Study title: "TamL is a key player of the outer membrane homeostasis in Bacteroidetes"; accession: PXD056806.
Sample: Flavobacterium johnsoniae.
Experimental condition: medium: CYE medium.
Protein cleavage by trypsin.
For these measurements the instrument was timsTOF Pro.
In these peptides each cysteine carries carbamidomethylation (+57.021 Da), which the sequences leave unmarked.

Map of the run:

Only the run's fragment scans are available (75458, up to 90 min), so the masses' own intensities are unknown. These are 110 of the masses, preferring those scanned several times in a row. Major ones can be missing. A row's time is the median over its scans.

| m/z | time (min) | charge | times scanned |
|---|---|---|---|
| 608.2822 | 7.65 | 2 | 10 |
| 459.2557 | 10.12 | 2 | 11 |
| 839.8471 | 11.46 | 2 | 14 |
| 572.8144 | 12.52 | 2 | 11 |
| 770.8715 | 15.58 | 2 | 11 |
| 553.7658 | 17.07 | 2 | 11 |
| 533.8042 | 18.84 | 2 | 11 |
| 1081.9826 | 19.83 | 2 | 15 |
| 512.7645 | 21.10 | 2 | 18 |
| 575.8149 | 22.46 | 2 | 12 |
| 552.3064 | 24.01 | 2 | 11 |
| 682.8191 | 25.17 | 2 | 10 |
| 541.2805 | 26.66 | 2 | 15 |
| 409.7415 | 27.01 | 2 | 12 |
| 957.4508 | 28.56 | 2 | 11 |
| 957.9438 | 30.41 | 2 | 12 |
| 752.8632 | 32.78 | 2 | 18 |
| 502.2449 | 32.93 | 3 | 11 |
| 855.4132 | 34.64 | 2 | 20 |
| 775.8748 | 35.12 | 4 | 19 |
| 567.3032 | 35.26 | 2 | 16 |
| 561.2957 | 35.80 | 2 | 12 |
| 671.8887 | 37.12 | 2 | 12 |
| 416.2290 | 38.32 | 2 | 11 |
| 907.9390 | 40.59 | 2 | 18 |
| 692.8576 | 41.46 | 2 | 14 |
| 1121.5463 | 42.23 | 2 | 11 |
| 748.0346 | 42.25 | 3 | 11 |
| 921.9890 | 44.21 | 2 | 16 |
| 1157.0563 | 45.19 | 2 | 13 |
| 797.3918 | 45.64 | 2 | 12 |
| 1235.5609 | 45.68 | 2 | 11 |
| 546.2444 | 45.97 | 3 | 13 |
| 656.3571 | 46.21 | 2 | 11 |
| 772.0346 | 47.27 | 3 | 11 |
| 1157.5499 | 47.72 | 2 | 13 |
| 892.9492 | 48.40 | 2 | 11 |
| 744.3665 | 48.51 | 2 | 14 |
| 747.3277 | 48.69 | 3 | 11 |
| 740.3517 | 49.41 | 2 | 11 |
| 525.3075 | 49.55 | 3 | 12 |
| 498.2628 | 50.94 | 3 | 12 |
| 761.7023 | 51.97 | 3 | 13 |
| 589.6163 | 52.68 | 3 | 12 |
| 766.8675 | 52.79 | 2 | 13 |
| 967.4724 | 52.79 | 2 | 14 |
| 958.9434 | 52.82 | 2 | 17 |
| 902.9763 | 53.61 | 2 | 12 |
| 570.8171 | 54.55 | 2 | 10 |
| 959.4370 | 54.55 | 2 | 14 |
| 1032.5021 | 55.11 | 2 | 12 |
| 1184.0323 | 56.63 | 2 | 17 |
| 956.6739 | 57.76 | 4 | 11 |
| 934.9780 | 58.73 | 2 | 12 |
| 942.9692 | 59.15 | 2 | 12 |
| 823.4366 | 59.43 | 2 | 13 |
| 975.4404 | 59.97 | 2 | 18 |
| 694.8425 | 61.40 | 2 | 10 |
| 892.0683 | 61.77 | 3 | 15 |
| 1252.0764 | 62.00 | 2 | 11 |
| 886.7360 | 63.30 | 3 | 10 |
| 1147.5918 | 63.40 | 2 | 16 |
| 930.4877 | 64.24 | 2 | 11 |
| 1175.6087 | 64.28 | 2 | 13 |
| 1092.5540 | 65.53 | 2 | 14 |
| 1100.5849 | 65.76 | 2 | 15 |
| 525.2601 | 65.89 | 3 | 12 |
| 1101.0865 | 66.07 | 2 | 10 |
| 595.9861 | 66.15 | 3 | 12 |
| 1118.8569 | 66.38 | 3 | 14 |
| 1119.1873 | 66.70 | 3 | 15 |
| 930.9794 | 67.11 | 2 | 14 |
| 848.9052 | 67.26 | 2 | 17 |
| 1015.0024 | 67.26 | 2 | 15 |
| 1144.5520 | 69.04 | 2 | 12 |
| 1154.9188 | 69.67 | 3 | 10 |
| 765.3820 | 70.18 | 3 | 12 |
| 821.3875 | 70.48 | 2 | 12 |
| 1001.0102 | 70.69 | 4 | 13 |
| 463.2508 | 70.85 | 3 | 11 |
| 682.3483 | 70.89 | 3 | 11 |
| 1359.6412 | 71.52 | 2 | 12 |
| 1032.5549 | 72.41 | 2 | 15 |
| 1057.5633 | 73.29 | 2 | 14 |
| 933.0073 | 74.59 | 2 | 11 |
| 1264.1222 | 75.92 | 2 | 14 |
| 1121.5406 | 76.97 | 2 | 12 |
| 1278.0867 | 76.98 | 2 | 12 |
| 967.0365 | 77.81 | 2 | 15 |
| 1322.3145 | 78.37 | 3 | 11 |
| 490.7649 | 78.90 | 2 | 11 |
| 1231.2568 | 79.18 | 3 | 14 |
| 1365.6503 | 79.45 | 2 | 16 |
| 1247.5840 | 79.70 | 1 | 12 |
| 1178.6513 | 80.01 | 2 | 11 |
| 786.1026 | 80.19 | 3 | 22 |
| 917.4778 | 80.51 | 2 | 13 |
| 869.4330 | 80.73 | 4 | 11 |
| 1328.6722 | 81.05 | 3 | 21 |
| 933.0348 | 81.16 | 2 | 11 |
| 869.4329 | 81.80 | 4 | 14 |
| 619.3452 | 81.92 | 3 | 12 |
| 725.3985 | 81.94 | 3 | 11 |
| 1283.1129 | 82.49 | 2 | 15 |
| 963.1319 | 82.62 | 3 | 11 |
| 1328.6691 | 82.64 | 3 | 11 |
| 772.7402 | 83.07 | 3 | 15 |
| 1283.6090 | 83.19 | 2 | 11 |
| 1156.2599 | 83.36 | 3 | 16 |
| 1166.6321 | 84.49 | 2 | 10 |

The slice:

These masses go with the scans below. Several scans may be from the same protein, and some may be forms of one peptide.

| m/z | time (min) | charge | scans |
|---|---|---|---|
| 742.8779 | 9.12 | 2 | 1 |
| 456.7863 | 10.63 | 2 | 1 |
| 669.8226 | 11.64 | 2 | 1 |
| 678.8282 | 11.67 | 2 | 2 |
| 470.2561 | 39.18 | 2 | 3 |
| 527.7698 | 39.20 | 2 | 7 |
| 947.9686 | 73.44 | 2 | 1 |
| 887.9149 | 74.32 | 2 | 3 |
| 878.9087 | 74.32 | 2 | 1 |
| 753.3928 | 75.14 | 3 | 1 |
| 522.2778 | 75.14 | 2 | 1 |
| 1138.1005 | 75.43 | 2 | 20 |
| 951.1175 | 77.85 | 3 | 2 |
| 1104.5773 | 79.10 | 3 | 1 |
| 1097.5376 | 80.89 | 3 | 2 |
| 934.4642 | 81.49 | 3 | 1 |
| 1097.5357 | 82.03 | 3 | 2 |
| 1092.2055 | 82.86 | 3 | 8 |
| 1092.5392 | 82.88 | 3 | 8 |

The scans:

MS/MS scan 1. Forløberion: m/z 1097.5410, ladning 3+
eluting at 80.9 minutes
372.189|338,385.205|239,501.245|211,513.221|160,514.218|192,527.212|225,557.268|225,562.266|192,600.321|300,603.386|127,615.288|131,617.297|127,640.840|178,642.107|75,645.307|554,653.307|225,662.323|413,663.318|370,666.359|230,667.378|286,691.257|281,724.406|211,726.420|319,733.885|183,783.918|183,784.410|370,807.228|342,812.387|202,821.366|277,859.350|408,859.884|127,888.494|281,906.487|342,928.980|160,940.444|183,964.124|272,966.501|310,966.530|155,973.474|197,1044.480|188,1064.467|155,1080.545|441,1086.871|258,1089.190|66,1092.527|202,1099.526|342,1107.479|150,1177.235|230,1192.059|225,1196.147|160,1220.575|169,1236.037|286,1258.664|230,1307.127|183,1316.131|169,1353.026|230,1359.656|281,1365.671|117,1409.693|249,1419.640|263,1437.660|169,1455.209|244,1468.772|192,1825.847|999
Best hit: GTMALTSPSCTSFSSPIVWSINNQGM[Oxidation]FILK
Confidence: 0.90
Source protein: Lipocalin-like domain-containing protein (SAMN05444388_103242, A0A1M5KWN4)
Interpreted peaks: y9 at 1080.545; b7 at 662.323; y8 at 966.501; y5 at 667.378; y15++ at 888.494; b6-H2O at 557.268; y6 at 724.406; y12++ at 733.885; y11++ at 640.840; b11 at 1107.479; y5-CH4SO at 603.386

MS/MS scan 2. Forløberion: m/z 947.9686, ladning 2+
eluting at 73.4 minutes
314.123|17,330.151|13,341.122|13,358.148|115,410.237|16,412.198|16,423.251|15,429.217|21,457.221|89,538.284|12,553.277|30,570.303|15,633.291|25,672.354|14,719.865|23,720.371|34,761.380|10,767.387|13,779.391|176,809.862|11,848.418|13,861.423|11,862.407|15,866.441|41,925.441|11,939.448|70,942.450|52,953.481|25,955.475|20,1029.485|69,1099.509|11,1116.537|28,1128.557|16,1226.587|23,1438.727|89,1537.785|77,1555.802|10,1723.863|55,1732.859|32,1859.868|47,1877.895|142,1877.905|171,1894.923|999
Best hit: GNWVLT[Dehydrated]NVSYPGSDYIK
Confidence: 0.90
Source protein: Lipocalin-like domain-containing protein (SAMN05444388_103242, A0A1M5KWN4)
Interpreted peaks: precursor at 1894.923; y7 at 779.391; b3 at 358.148; y13 at 1438.727; b4 at 457.221; y14 at 1537.785; precursor-NH3++ at 939.448; y9 at 1029.485; y15 at 1723.863; y8 at 942.450; b8 at 866.441; y13++ isotope at 720.371; b5-NH3 at 553.277; b10 at 1116.537; b9 at 953.481; y13++ at 719.865; y10 at 1128.557; internal VLT[Dehydrated]N at 410.237; b5 at 570.303; a3 at 330.151; b7 at 767.387; b3-NH3 at 341.122; y4 at 538.284; b10-NH3 at 1099.509; y8-NH3 at 925.441; y7-H2O at 761.380

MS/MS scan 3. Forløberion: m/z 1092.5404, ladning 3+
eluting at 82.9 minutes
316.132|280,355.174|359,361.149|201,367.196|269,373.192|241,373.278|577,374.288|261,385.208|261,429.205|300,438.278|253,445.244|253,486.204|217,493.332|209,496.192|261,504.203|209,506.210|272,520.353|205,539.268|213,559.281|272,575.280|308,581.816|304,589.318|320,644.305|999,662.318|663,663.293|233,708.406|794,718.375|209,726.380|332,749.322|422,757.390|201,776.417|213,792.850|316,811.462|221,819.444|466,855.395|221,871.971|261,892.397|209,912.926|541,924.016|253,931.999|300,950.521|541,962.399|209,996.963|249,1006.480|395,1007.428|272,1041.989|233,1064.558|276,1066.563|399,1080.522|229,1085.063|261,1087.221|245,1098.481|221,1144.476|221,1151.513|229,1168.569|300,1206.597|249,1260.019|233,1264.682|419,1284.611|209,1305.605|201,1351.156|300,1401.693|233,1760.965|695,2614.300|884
Best hit: GTMALTSPSCTSFSSPIVWSINNQGMFILK selected as M+1
Confidence: 0.30
Source protein: Lipocalin-like domain-containing protein (SAMN05444388_103242, A0A1M5KWN4), if the peptide is right
Interpreted peaks: b7-H2O at 644.305; y6 at 708.406; b7 at 662.318; y3 at 373.278; y8 at 950.521; y7-NH3 at 819.444; y11 at 1264.682; y10++ at 589.318; b6 at 575.280; y9 at 1064.558; internal SSPI at 385.208; y15-NH3++ at 871.971; y16++ at 924.016; y21-NH3++ at 1206.597; y4 at 520.353; b4 at 361.149

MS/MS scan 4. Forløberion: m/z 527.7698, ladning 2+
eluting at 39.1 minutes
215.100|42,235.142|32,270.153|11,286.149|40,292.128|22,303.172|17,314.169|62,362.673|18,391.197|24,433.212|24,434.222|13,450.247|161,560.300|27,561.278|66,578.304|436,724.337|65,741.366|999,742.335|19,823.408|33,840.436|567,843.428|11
Best hit: DVVYQFQR
Confidence: 0.99
Source protein: Lipocalin-like domain-containing protein (SAMN05444388_103242, A0A1M5KWN4)
Interpreted peaks: y5 at 741.366; y6 at 840.436; y4 at 578.304; y3 at 450.247; y4-NH3 at 561.278; y5-NH3 at 724.337; b3 at 314.169; b2 at 215.100; y2-NH3 at 286.149; y6-NH3 at 823.408; internal VYQ at 391.197; y3-NH3 at 433.212; internal YQ at 292.128; y5-NH3++ at 362.673; y2 at 303.172

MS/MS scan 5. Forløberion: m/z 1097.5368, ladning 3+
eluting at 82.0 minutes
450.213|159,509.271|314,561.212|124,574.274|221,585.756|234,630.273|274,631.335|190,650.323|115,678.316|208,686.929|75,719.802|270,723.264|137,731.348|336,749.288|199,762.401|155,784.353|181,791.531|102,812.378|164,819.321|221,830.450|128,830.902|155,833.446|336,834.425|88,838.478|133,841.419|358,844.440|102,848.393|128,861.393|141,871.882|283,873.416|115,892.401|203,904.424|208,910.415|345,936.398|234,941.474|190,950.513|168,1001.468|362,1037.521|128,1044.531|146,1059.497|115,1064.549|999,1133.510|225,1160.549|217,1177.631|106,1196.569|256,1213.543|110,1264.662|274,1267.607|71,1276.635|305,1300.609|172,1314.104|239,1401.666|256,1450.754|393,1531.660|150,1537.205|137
Best hit: GTM[Oxidation]ALTSPSCTSFSSPIVWSINNQGMFILK
Confidence: 0.60
Source protein: Lipocalin-like domain-containing protein (SAMN05444388_103242, A0A1M5KWN4), if the peptide is right
Interpreted peaks: y9 at 1064.549; y12 at 1450.754; y11 at 1264.662; b7 at 678.316; y8 at 950.513; b15 at 1531.660; y10 at 1177.631

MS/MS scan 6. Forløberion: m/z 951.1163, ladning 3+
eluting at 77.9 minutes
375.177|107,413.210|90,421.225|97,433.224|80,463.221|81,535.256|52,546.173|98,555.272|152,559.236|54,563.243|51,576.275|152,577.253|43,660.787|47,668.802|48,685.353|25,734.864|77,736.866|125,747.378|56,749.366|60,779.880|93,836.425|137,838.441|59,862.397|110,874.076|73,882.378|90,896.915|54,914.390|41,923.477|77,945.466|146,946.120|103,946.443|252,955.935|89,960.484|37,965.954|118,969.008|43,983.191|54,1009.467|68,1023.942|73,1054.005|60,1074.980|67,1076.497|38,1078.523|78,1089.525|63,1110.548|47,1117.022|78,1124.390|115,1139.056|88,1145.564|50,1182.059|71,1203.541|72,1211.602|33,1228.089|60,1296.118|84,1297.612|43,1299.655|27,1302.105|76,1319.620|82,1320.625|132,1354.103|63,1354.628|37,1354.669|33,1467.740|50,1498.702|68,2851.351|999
Best hit: VNSFDLADSKCFIGSTWSFISNNNK
Confidence: 0.99
Source protein: Lipocalin-like domain-containing protein (SAMN05444388_103242, A0A1M5KWN4)
Interpreted peaks: precursor at 2851.351; y9++ at 555.272; y5 at 576.275; y7 at 836.425; b8 at 862.397; b17-H2O++ at 955.935; b23++ at 1296.118; y23++ at 1319.620; internal SFDL at 463.221; y8 at 923.477; b21++ at 1182.059; b13++ at 749.366; b7 at 747.378; y5-NH3 at 559.236; a5 at 535.256; b5 at 563.243; y13 at 1467.740; y11 at 1297.612; y12 at 1354.628

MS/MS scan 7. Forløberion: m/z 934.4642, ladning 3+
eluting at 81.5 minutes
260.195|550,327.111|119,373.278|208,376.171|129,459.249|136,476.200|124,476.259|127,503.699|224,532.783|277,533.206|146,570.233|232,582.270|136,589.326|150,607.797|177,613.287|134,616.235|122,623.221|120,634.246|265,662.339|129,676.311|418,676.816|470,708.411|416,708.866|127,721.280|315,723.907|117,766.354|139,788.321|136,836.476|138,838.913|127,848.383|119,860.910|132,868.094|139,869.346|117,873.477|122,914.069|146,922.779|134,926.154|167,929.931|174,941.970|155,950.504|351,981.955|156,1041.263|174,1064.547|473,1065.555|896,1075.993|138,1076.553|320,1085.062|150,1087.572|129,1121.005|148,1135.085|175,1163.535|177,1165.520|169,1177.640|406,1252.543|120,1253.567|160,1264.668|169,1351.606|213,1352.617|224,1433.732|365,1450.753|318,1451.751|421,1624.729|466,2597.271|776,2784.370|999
Best hit: TSPSCTSFSSPIVWSINNQGMFILK
Confidence: 0.99
Source protein: Lipocalin-like domain-containing protein (SAMN05444388_103242, A0A1M5KWN4)
Interpreted peaks: y2 at 260.195; y9 at 1064.547; b15 at 1624.729; y12 isotope at 1451.751; y6 at 708.411; y10 at 1177.640; y12-NH3 at 1433.732; y8 at 950.504; y12 at 1450.753; b7 at 721.280; y9++ at 532.783; b6 at 634.246; b13 isotope at 1352.617; b13 at 1351.606; y3 at 373.278; y20++ at 1135.085; y11 at 1264.668; y10++ at 589.326; b5 at 533.206; y7 at 836.476; b6-H2O at 616.235; b12 at 1252.543

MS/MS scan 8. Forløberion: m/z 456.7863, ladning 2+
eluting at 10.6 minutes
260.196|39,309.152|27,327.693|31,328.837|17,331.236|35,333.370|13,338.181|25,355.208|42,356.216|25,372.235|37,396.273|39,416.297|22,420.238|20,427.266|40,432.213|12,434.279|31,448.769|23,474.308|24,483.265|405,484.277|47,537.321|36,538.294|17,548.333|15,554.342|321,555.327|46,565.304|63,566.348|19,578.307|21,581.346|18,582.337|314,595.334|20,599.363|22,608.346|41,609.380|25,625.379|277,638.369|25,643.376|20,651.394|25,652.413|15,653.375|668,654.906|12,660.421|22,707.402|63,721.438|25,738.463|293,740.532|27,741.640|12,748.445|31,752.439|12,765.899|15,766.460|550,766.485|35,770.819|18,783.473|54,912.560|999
Best hit: RPTQVALK
Confidence: 0.80
Lower-ranked matches: RPTQVAIK (0.15)
I/L variants: identical fragment masses.
Source protein: Lipocalin-like domain-containing protein (SAMN05444388_103242, A0A1M5KWN4)
Interpreted peaks for the leading candidate: precursor at 912.560; b6 at 653.375; b7 at 766.460; b4 at 483.265; a5 at 554.342; b5 at 582.337; y7-H2O at 738.463; a6 at 625.379; b5-NH3 at 565.304; b3 at 355.208; y2 at 260.196; y3 at 331.236; b7-H2O at 748.445; b3-NH3 at 338.181

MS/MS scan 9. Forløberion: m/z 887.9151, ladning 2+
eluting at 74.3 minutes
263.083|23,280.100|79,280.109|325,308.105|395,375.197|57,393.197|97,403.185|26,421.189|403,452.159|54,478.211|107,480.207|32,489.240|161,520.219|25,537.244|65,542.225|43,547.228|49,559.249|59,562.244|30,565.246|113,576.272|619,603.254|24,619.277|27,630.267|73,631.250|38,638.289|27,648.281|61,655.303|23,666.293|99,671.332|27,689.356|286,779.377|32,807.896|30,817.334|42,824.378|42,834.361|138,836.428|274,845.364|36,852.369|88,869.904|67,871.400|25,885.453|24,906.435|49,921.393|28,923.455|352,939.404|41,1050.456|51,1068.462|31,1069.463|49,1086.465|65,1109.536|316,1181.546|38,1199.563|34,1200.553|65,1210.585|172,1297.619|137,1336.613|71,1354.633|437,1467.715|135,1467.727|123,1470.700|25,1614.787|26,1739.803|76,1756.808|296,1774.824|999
Relative to scan 6, this peptide measures about 1076.51 Da lighter. Shared peaks include scan 6's y5, y7, y8, y11, y12 and y13.
Best hit: CFIGSTWSFISNNNK
Confidence: 0.99
Source protein: Lipocalin-like domain-containing protein (SAMN05444388_103242, A0A1M5KWN4)
Interpreted peaks: precursor at 1774.824; y5 at 576.272; y12 at 1354.633; b3 at 421.189; b2 at 308.105; y8 at 923.455; a2 at 280.109; y9 at 1109.536; y6 at 689.356; y7 at 836.428; y10 at 1210.585; y4 at 489.240; b7-H2O at 834.361; y11 at 1297.619; y13 at 1467.727; b5 at 565.246; b4 at 478.211; b6 at 666.293; a3 at 393.197; b7 at 852.369; y12-H2O at 1336.613; a5 at 537.244; b9 at 1086.465; b6-H2O at 648.281; y5-NH3 at 559.249; y3 at 375.197; b5-H2O at 547.228; y8-NH3 at 906.435; a7 at 824.378; b8 at 939.404; b10-H2O at 1181.546; b10 at 1199.563; b9-H2O at 1068.462; y14++ at 807.896; b8-H2O at 921.393; b3-H2O at 403.185; y14 at 1614.787

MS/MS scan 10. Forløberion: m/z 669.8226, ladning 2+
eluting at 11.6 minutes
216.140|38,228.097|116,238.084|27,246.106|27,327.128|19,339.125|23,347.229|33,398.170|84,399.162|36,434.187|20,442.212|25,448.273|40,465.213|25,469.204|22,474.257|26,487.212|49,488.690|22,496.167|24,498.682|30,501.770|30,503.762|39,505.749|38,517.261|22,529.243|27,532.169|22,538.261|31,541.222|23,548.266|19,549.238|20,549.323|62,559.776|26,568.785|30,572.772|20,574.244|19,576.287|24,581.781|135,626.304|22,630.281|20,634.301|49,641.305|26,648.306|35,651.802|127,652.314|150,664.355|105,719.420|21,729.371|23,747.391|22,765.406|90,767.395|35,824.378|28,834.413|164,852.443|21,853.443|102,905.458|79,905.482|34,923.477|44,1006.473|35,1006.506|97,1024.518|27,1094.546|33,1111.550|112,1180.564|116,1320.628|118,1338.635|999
Best hit: SAS[Dehydrated]STASTDTTLSK
Confidence: 0.50
Lower-ranked matches: SASST[Dehydrated]ASTDTTLSK (0.20); SASS[Dehydrated]TASTDTTLSK (0.10)
These differ only in where the modification sits.
Source protein: Lipocalin-like domain-containing protein (SAMN05444388_103242, A0A1M5KWN4), if the peptide is right
Interpreted peaks for the leading candidate: precursor at 1338.635; y8-H2O at 834.413; y12-H2O++ at 581.781; b3 at 228.097; y12 at 1180.564; y11 at 1111.550; y6 at 664.355; y10-H2O at 1006.506; y7 at 765.406; b5-H2O at 398.170; y9-H2O at 905.458; y5 at 549.323; b6 at 487.212; y9 at 923.477; y4 at 448.273; y10-H2O++ at 503.762; y3 at 347.229; y10 at 1024.518; b6-H2O at 469.204; y13++ at 626.304; y7-H2O at 747.391; y8 at 852.443; b7 at 574.244

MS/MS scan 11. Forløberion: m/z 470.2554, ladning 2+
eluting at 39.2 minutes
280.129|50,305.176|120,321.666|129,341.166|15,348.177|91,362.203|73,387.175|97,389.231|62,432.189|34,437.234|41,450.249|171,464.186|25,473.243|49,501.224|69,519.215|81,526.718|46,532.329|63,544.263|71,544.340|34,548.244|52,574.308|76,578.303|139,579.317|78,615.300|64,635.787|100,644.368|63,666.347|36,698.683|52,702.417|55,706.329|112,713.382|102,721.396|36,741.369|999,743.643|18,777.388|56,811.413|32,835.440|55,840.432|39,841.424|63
Against scan 4, the neutral mass is about 115.03 Da lighter. The peaks in common include that scan's y3, y4, y5 and y6.
Best hit: VVYQFQR
Confidence: 0.95
Source protein: Lipocalin-like domain-containing protein (SAMN05444388_103242, A0A1M5KWN4)
Interpreted peaks: y5 at 741.369; y3 at 450.249; y4 at 578.303; b3 at 362.203; b4-NH3 at 473.243; y6 at 840.432

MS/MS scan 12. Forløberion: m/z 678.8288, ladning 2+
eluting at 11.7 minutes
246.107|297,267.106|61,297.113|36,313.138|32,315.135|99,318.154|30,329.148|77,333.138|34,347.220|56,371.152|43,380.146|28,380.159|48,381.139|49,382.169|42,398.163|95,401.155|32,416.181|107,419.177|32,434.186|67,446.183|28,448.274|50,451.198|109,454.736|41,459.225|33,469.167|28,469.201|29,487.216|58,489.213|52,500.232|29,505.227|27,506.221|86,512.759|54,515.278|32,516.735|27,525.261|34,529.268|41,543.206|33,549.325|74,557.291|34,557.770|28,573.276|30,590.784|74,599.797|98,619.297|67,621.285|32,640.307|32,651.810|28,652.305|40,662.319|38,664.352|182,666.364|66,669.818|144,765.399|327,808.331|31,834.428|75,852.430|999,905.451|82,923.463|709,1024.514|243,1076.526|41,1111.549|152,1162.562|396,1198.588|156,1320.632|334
Best hit: SASSTASTDTTLSK
Confidence: 0.99
Source protein: Lipocalin-like domain-containing protein (SAMN05444388_103242, A0A1M5KWN4)
Interpreted peaks: y8 at 852.430; y9 at 923.463; y7 at 765.399; b3 at 246.107; y10 at 1024.514; y6 at 664.352; y12 at 1198.588; y11 at 1111.549; precursor-H2O++ at 669.818; b5-H2O at 416.181; b4-H2O at 315.135; y12++ at 599.797; y9-H2O at 905.451; y8-H2O at 834.428; y5 at 549.325; y12-H2O++ at 590.784; b5 at 434.186; b6-H2O at 487.216; y10++ at 512.759; y4 at 448.274; b4 at 333.138; internal TDTT at 419.177; b9 at 808.331; b6 at 505.227

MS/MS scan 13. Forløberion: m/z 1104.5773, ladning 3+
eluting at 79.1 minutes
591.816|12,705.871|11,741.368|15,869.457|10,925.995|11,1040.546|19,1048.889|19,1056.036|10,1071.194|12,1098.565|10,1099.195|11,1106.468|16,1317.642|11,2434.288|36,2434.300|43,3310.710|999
Best hit: VAGVTESSFQLIDNINVGGQ[Deamidated]VKDVVYQFQR
Confidence: 0.45
Lower-ranked matches: VAGVTESSFQLIDNIN[Deamidated]VGGQVKDVVYQFQR (0.15)
These differ only in where the modification sits.
Source protein: Lipocalin-like domain-containing protein (SAMN05444388_103242, A0A1M5KWN4), if the peptide is right
Interpreted peaks for the leading candidate: y21 at 2434.288; y18++ at 1040.546; y5 at 741.368; y9++ at 591.816; y16++ at 925.995; y11++ at 705.871; precursor-H2O+++ at 1098.565; y15++ at 869.457

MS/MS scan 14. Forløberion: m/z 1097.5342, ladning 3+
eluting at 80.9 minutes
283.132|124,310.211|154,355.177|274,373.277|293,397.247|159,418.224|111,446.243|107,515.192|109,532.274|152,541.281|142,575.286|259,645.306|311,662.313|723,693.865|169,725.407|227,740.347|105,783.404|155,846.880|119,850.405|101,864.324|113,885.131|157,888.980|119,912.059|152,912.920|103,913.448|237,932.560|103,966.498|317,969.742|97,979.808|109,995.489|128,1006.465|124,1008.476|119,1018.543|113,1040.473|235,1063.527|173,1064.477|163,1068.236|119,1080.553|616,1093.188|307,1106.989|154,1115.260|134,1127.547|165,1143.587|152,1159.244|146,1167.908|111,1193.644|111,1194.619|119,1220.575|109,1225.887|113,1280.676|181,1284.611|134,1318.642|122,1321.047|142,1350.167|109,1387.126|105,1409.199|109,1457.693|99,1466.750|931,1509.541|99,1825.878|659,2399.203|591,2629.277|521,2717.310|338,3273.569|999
The same precursor as scan 1 and at about the same time. Shared peaks include that scan's b7, y8 and y9.
Best hit: GTMALTSPSCTSFSSPIVWSINNQGM[Oxidation]FILK
Confidence: 0.90
Source protein: Lipocalin-like domain-containing protein (SAMN05444388_103242, A0A1M5KWN4)
Interpreted peaks: y12 at 1466.750; b7 at 662.313; y9 at 1080.553; y23 at 2629.277; y8 at 966.498; y3 at 373.277; b6 at 575.286; y11 at 1280.676; y9-NH3 at 1063.527; internal SPIV at 397.247; y13++ at 783.404; internal PIV at 310.211; y9-NH3++ at 532.274; y7-NH3++ at 418.224; y10 at 1193.644; y24-NH3++ at 1350.167; y25++ at 1409.199

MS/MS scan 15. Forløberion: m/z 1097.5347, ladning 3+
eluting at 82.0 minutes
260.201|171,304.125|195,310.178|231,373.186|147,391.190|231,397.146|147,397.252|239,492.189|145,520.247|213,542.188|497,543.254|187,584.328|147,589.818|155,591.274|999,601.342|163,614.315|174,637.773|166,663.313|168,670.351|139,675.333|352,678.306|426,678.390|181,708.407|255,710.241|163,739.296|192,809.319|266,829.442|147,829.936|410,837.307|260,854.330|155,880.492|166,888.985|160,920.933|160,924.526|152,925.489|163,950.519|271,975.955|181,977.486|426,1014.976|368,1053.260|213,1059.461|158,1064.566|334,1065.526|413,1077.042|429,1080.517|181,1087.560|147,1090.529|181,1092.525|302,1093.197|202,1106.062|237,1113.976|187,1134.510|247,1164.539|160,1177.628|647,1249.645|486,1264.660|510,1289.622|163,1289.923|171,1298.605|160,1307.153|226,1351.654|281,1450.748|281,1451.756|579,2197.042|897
Relative to scan 7, this peptide measures about 489.21 Da heavier. Shared peaks include scan 7's y2, y6, y8, y9, y10, y11 and y12.
Best hit: GTM[Oxidation]ALTSPSCTSFSSPIVWSINNQGMFILK
Confidence: 0.90
Source protein: Lipocalin-like domain-containing protein (SAMN05444388_103242, A0A1M5KWN4)
Interpreted peaks: b6 at 591.274; y10 at 1177.628; y11 at 1264.660; b7 at 678.306; y9 at 1064.566; y12 at 1450.748; y8 at 950.519; y6 at 708.407; y23++ at 1307.153; b7-CH4SO at 614.315; y2 at 260.201; y15++ at 880.492; internal VWS at 373.186

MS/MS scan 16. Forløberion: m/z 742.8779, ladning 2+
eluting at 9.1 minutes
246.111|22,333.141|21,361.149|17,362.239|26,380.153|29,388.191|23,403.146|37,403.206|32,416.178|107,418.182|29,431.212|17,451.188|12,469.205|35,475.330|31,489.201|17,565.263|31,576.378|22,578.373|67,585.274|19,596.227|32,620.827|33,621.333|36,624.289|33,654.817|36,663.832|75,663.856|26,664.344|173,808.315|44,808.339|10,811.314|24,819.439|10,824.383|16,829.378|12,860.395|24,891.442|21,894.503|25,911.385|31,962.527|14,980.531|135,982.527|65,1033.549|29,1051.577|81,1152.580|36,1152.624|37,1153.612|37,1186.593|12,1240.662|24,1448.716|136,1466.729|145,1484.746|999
Relative to scan 12, the neutral mass is about 128.10 Da heavier. Shared peaks include scan 12's b3, b4 and b9. Moved by the same mass, divided by the ion's charge: scan 12's y4 to 576.378 (y5 here), y8 to 980.531 (y9 here), y9 to 1051.577 (y10 here), y10 to 1152.624 (y11 here), y12++ to 663.856 (y13++ here).
Best hit: SASSTASTDTTLSKK
Confidence: 0.99
Source protein: Lipocalin-like domain-containing protein (SAMN05444388_103242, A0A1M5KWN4)
Interpreted peaks: y9 at 980.531; b5-H2O at 416.178; y10 at 1051.577; y11 at 1152.624; y4 at 475.330; y10-H2O at 1033.549; y3 at 362.239; y13++ at 663.856; y5 at 576.378; b3 at 246.111; b4 at 333.141; y9-H2O at 962.527; b9 at 808.339

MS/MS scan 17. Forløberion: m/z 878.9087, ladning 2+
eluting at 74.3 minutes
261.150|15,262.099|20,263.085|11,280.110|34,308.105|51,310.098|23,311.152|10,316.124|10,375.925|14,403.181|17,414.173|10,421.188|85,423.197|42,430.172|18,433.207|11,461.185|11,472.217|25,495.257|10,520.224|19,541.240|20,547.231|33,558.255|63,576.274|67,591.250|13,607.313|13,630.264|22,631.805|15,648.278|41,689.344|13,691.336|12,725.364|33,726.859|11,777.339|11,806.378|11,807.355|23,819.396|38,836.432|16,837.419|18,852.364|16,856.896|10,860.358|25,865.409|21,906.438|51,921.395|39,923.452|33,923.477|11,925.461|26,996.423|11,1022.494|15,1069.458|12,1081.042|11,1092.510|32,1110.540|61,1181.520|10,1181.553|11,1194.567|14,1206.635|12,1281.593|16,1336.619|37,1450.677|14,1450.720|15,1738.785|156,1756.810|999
Best hit: CFIGST[Dehydrated]WSFISNNNK
Confidence: 0.50
Lower-ranked matches: CFIGS[Dehydrated]TWSFISNNNK (0.40)
These differ only in where the modification sits.
Source protein: Lipocalin-like domain-containing protein (SAMN05444388_103242, A0A1M5KWN4)
Interpreted peaks for the leading candidate: precursor at 1756.810; b3 at 421.188; y5 at 576.274; y5-H2O at 558.255; b2 at 308.105; y8-NH3 at 906.438; b6 at 648.278; b8 at 921.395; y7-NH3 at 819.396; y12 at 1336.619; a2 at 280.110; y13++ at 725.364; y8 at 923.452; b5-H2O at 547.231; y9-NH3 at 1092.510; y4-NH3 at 472.217; b6-H2O at 630.264; b3-H2O at 403.181; y7 at 836.432; y11-NH3++ at 631.805; y6 at 689.344; b10 at 1181.553; internal SNN at 316.124; internal GST[Dehydrated]W at 414.173

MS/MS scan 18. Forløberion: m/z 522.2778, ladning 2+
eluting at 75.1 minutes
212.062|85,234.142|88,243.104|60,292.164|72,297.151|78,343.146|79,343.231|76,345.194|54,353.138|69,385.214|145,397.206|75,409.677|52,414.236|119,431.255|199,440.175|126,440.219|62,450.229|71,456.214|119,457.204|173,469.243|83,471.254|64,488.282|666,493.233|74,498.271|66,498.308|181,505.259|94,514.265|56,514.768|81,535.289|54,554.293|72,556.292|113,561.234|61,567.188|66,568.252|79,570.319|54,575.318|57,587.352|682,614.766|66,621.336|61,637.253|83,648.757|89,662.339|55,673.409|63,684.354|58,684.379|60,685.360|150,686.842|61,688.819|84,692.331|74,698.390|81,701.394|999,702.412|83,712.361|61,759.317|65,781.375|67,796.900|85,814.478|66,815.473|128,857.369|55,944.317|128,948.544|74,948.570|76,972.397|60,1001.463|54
Best hit: DNINVGGQVK
Confidence: 0.99
Source protein: Lipocalin-like domain-containing protein (SAMN05444388_103242, A0A1M5KWN4)
Interpreted peaks: y7 at 701.394; y6 at 587.352; y5 at 488.282; b4 at 457.204; b4-NH3 at 440.175; y4-NH3 at 414.236; y8 at 814.478; y5-NH3 at 471.254; y6-NH3 at 570.319

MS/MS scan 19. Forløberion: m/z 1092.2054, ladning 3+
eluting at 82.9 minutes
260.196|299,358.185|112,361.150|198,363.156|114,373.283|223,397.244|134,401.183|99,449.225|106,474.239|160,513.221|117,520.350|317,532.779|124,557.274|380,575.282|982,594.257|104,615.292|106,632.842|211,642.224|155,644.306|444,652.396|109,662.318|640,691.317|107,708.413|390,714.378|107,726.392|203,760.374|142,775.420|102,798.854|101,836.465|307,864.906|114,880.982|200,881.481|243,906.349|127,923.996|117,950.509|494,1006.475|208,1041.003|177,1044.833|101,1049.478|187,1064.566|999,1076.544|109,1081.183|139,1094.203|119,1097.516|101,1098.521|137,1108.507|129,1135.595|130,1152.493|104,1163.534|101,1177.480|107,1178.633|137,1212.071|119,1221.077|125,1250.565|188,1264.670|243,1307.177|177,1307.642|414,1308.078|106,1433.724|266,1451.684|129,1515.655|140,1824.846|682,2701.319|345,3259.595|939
Against scan 14, this peptide measures about 15.99 Da lighter. Shared peaks include that scan's b6, b7 and y3. Shifted by that mass, divided by the ion's charge: scan 14's y8 to 950.509, y9 to 1064.566, y11 to 1264.670, y13++ to 775.420.
Best hit: GTMALTSPSCTSFSSPIVWSINNQGMFILK
Confidence: 0.99
Source protein: Lipocalin-like domain-containing protein (SAMN05444388_103242, A0A1M5KWN4)
Interpreted peaks: y9 at 1064.566; b6 at 575.282; b18 at 1824.846; b7 at 662.318; y8 at 950.509; b7-H2O at 644.306; y6 at 708.413; b6-H2O at 557.274; y4 at 520.350; y7 at 836.465; y2 at 260.196; y12-NH3 at 1433.724; y11 at 1264.670; y3 at 373.283; y11++ at 632.842; b4 at 361.150; b5 at 474.239; b15 at 1515.655; internal SPIV at 397.244; y9++ at 532.779; y16++ at 923.996; y13++ at 775.420

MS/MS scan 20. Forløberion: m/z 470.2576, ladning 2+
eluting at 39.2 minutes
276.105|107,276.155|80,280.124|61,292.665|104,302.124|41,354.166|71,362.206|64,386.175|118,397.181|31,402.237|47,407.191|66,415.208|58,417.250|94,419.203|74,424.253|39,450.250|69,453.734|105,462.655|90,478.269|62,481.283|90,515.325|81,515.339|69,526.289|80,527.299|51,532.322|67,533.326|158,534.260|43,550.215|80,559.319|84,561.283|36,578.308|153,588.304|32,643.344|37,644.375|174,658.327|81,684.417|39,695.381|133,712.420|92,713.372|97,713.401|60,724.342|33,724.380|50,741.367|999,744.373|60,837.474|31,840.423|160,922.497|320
The same precursor as scan 11 and at about the same time. The peaks in common include scan 11's b3, y3, y4, y5 and y6.
Best hit: VVYQFQR
Confidence: 0.95
Source protein: Lipocalin-like domain-containing protein (SAMN05444388_103242, A0A1M5KWN4)
Interpreted peaks: y5 at 741.367; y6 at 840.423; y4 at 578.308; y3 at 450.250; b3 at 362.206; y4-NH3 at 561.283; y5-NH3 at 724.342

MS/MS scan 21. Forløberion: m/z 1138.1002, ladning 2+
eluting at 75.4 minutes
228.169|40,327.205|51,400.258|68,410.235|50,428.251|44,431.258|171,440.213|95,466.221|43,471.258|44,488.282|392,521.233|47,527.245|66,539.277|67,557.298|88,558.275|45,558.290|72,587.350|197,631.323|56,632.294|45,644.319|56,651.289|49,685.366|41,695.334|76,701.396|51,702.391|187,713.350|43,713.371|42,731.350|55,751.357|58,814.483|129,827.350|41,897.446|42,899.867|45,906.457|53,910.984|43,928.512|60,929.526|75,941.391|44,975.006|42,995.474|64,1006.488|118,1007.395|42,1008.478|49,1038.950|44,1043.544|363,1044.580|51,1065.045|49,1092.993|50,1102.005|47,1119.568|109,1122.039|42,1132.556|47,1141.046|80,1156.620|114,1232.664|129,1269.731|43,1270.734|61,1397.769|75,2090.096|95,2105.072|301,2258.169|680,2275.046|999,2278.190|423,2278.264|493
Against scan 18, the neutral mass is about 1231.64 Da heavier. The peaks in common include that scan's y5, y6, y7 and y8.
Best hit: VAGVTESSFQLIDNINVGGQVK
Confidence: 0.99
Source protein: Lipocalin-like domain-containing protein (SAMN05444388_103242, A0A1M5KWN4)
Interpreted peaks: y5 at 488.282; y10 at 1043.544; y20 at 2105.072; y6 at 587.350; y4 at 431.258; y8 at 814.483; b12 at 1232.664; b10 at 1006.488; y11 at 1156.620; b11 at 1119.568; b6 at 557.298; y13 at 1397.769; a5 at 400.258; b6-H2O at 539.277; y12 isotope at 1270.734; y9 at 928.512; b7 at 644.319; b8 at 731.350; y7 at 701.396; b4 at 327.205; b5-H2O at 410.235; b5 at 428.251; y5-NH3 at 471.258; b8-H2O at 713.350; y12 at 1269.731; y18++ at 975.006; y2-H2O at 228.169

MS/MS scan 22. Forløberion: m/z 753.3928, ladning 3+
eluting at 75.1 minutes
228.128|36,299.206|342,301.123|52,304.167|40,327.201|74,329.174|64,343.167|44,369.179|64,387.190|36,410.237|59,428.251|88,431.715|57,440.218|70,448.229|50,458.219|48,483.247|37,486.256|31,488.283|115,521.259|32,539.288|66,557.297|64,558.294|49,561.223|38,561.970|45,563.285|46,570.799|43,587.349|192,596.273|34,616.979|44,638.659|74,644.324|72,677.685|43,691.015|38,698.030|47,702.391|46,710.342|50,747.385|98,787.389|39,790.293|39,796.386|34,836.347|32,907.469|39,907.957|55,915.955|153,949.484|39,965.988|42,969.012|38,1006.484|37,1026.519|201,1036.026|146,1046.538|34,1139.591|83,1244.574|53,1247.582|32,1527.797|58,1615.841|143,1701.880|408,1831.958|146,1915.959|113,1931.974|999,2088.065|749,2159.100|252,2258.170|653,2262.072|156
Best hit: VAGVTESSFQLIDNIN[Ammonia-loss]VGGQVK
Confidence: 0.35
Lower-ranked matches: VAGVTESSFQLIDN[Ammonia-loss]INVGGQVK (0.35)
These differ only in where the modification sits.
Source protein: Lipocalin-like domain-containing protein (SAMN05444388_103242, A0A1M5KWN4), if the peptide is right
Interpreted peaks for the leading candidate: y18 at 1931.974; y20 at 2088.065; precursor at 2258.170; y16 at 1701.880; a4 at 299.206; y21 at 2159.100; y10 at 1026.519; y6 at 587.349; y17++ at 915.955; y20-NH3++ at 1036.026; y5 at 488.283; precursor-H2O+++ at 747.385; b5 at 428.251; y11 at 1139.591; b4 at 327.201; b7 at 644.324; b6-H2O at 539.288; b6 at 557.297; b5-H2O at 410.237; y14 at 1527.797; y19+++ at 677.685; b10 at 1006.484; internal GVTE at 387.190

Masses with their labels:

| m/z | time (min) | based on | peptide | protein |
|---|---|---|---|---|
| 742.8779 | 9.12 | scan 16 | SASSTASTDTTLSKK | Lipocalin-like domain-containing protein (A0A1M5KWN4) |
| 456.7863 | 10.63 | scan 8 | RPTQVALK (I or L uncertain) | Lipocalin-like domain-containing protein (A0A1M5KWN4) |
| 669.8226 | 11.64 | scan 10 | SAS[Dehydrated]STASTDTTLSK (uncertain) | Lipocalin-like domain-containing protein (A0A1M5KWN4), if the peptide is right |
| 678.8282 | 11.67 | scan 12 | SASSTASTDTTLSK | Lipocalin-like domain-containing protein (A0A1M5KWN4) |
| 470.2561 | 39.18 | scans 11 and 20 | VVYQFQR | Lipocalin-like domain-containing protein (A0A1M5KWN4) |
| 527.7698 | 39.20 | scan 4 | DVVYQFQR | Lipocalin-like domain-containing protein (A0A1M5KWN4) |
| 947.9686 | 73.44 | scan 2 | GNWVLT[Dehydrated]NVSYPGSDYIK | Lipocalin-like domain-containing protein (A0A1M5KWN4) |
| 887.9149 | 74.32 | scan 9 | CFIGSTWSFISNNNK | Lipocalin-like domain-containing protein (A0A1M5KWN4) |
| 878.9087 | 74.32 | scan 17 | CFIGST[Dehydrated]WSFISNNNK (site uncertain) | Lipocalin-like domain-containing protein (A0A1M5KWN4) |
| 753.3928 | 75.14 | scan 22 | VAGVTESSFQLIDNIN[Ammonia-loss]VGGQVK (only a guess) | Lipocalin-like domain-containing protein (A0A1M5KWN4), if the peptide is right |
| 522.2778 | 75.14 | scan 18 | DNINVGGQVK | Lipocalin-like domain-containing protein (A0A1M5KWN4) |
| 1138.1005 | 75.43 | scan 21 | VAGVTESSFQLIDNINVGGQVK | Lipocalin-like domain-containing protein (A0A1M5KWN4) |
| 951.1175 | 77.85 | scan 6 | VNSFDLADSKCFIGSTWSFISNNNK | Lipocalin-like domain-containing protein (A0A1M5KWN4) |
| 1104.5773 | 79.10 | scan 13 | VAGVTESSFQLIDNINVGGQ[Deamidated]VKDVVYQFQR (only a guess) | Lipocalin-like domain-containing protein (A0A1M5KWN4), if the peptide is right |
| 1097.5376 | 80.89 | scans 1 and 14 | GTMALTSPSCTSFSSPIVWSINNQGM[Oxidation]FILK | Lipocalin-like domain-containing protein (A0A1M5KWN4) |
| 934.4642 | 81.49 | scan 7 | TSPSCTSFSSPIVWSINNQGMFILK | Lipocalin-like domain-containing protein (A0A1M5KWN4) |
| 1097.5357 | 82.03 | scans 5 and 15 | GTM[Oxidation]ALTSPSCTSFSSPIVWSINNQGMFILK | Lipocalin-like domain-containing protein (A0A1M5KWN4) |
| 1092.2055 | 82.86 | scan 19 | GTMALTSPSCTSFSSPIVWSINNQGMFILK | Lipocalin-like domain-containing protein (A0A1M5KWN4) |
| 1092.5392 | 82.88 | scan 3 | GTMALTSPSCTSFSSPIVWSINNQGMFILK selected as M+1 (only a guess) | Lipocalin-like domain-containing protein (A0A1M5KWN4), if the peptide is right |

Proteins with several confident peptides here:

- Scans 1, 2, 4, 6, 7, 8, 9, 11, 12, 14, 15, 16, 17, 18, 19, 20 and 21: 12 peptides of Lipocalin-like domain-containing protein (SAMN05444388_103242, A0A1M5KWN4). These scans cover residues 19-33, 36-115 and 134-163 of its 165 residues. Scans 3, 5, 10, 13 and 22 may belong here too.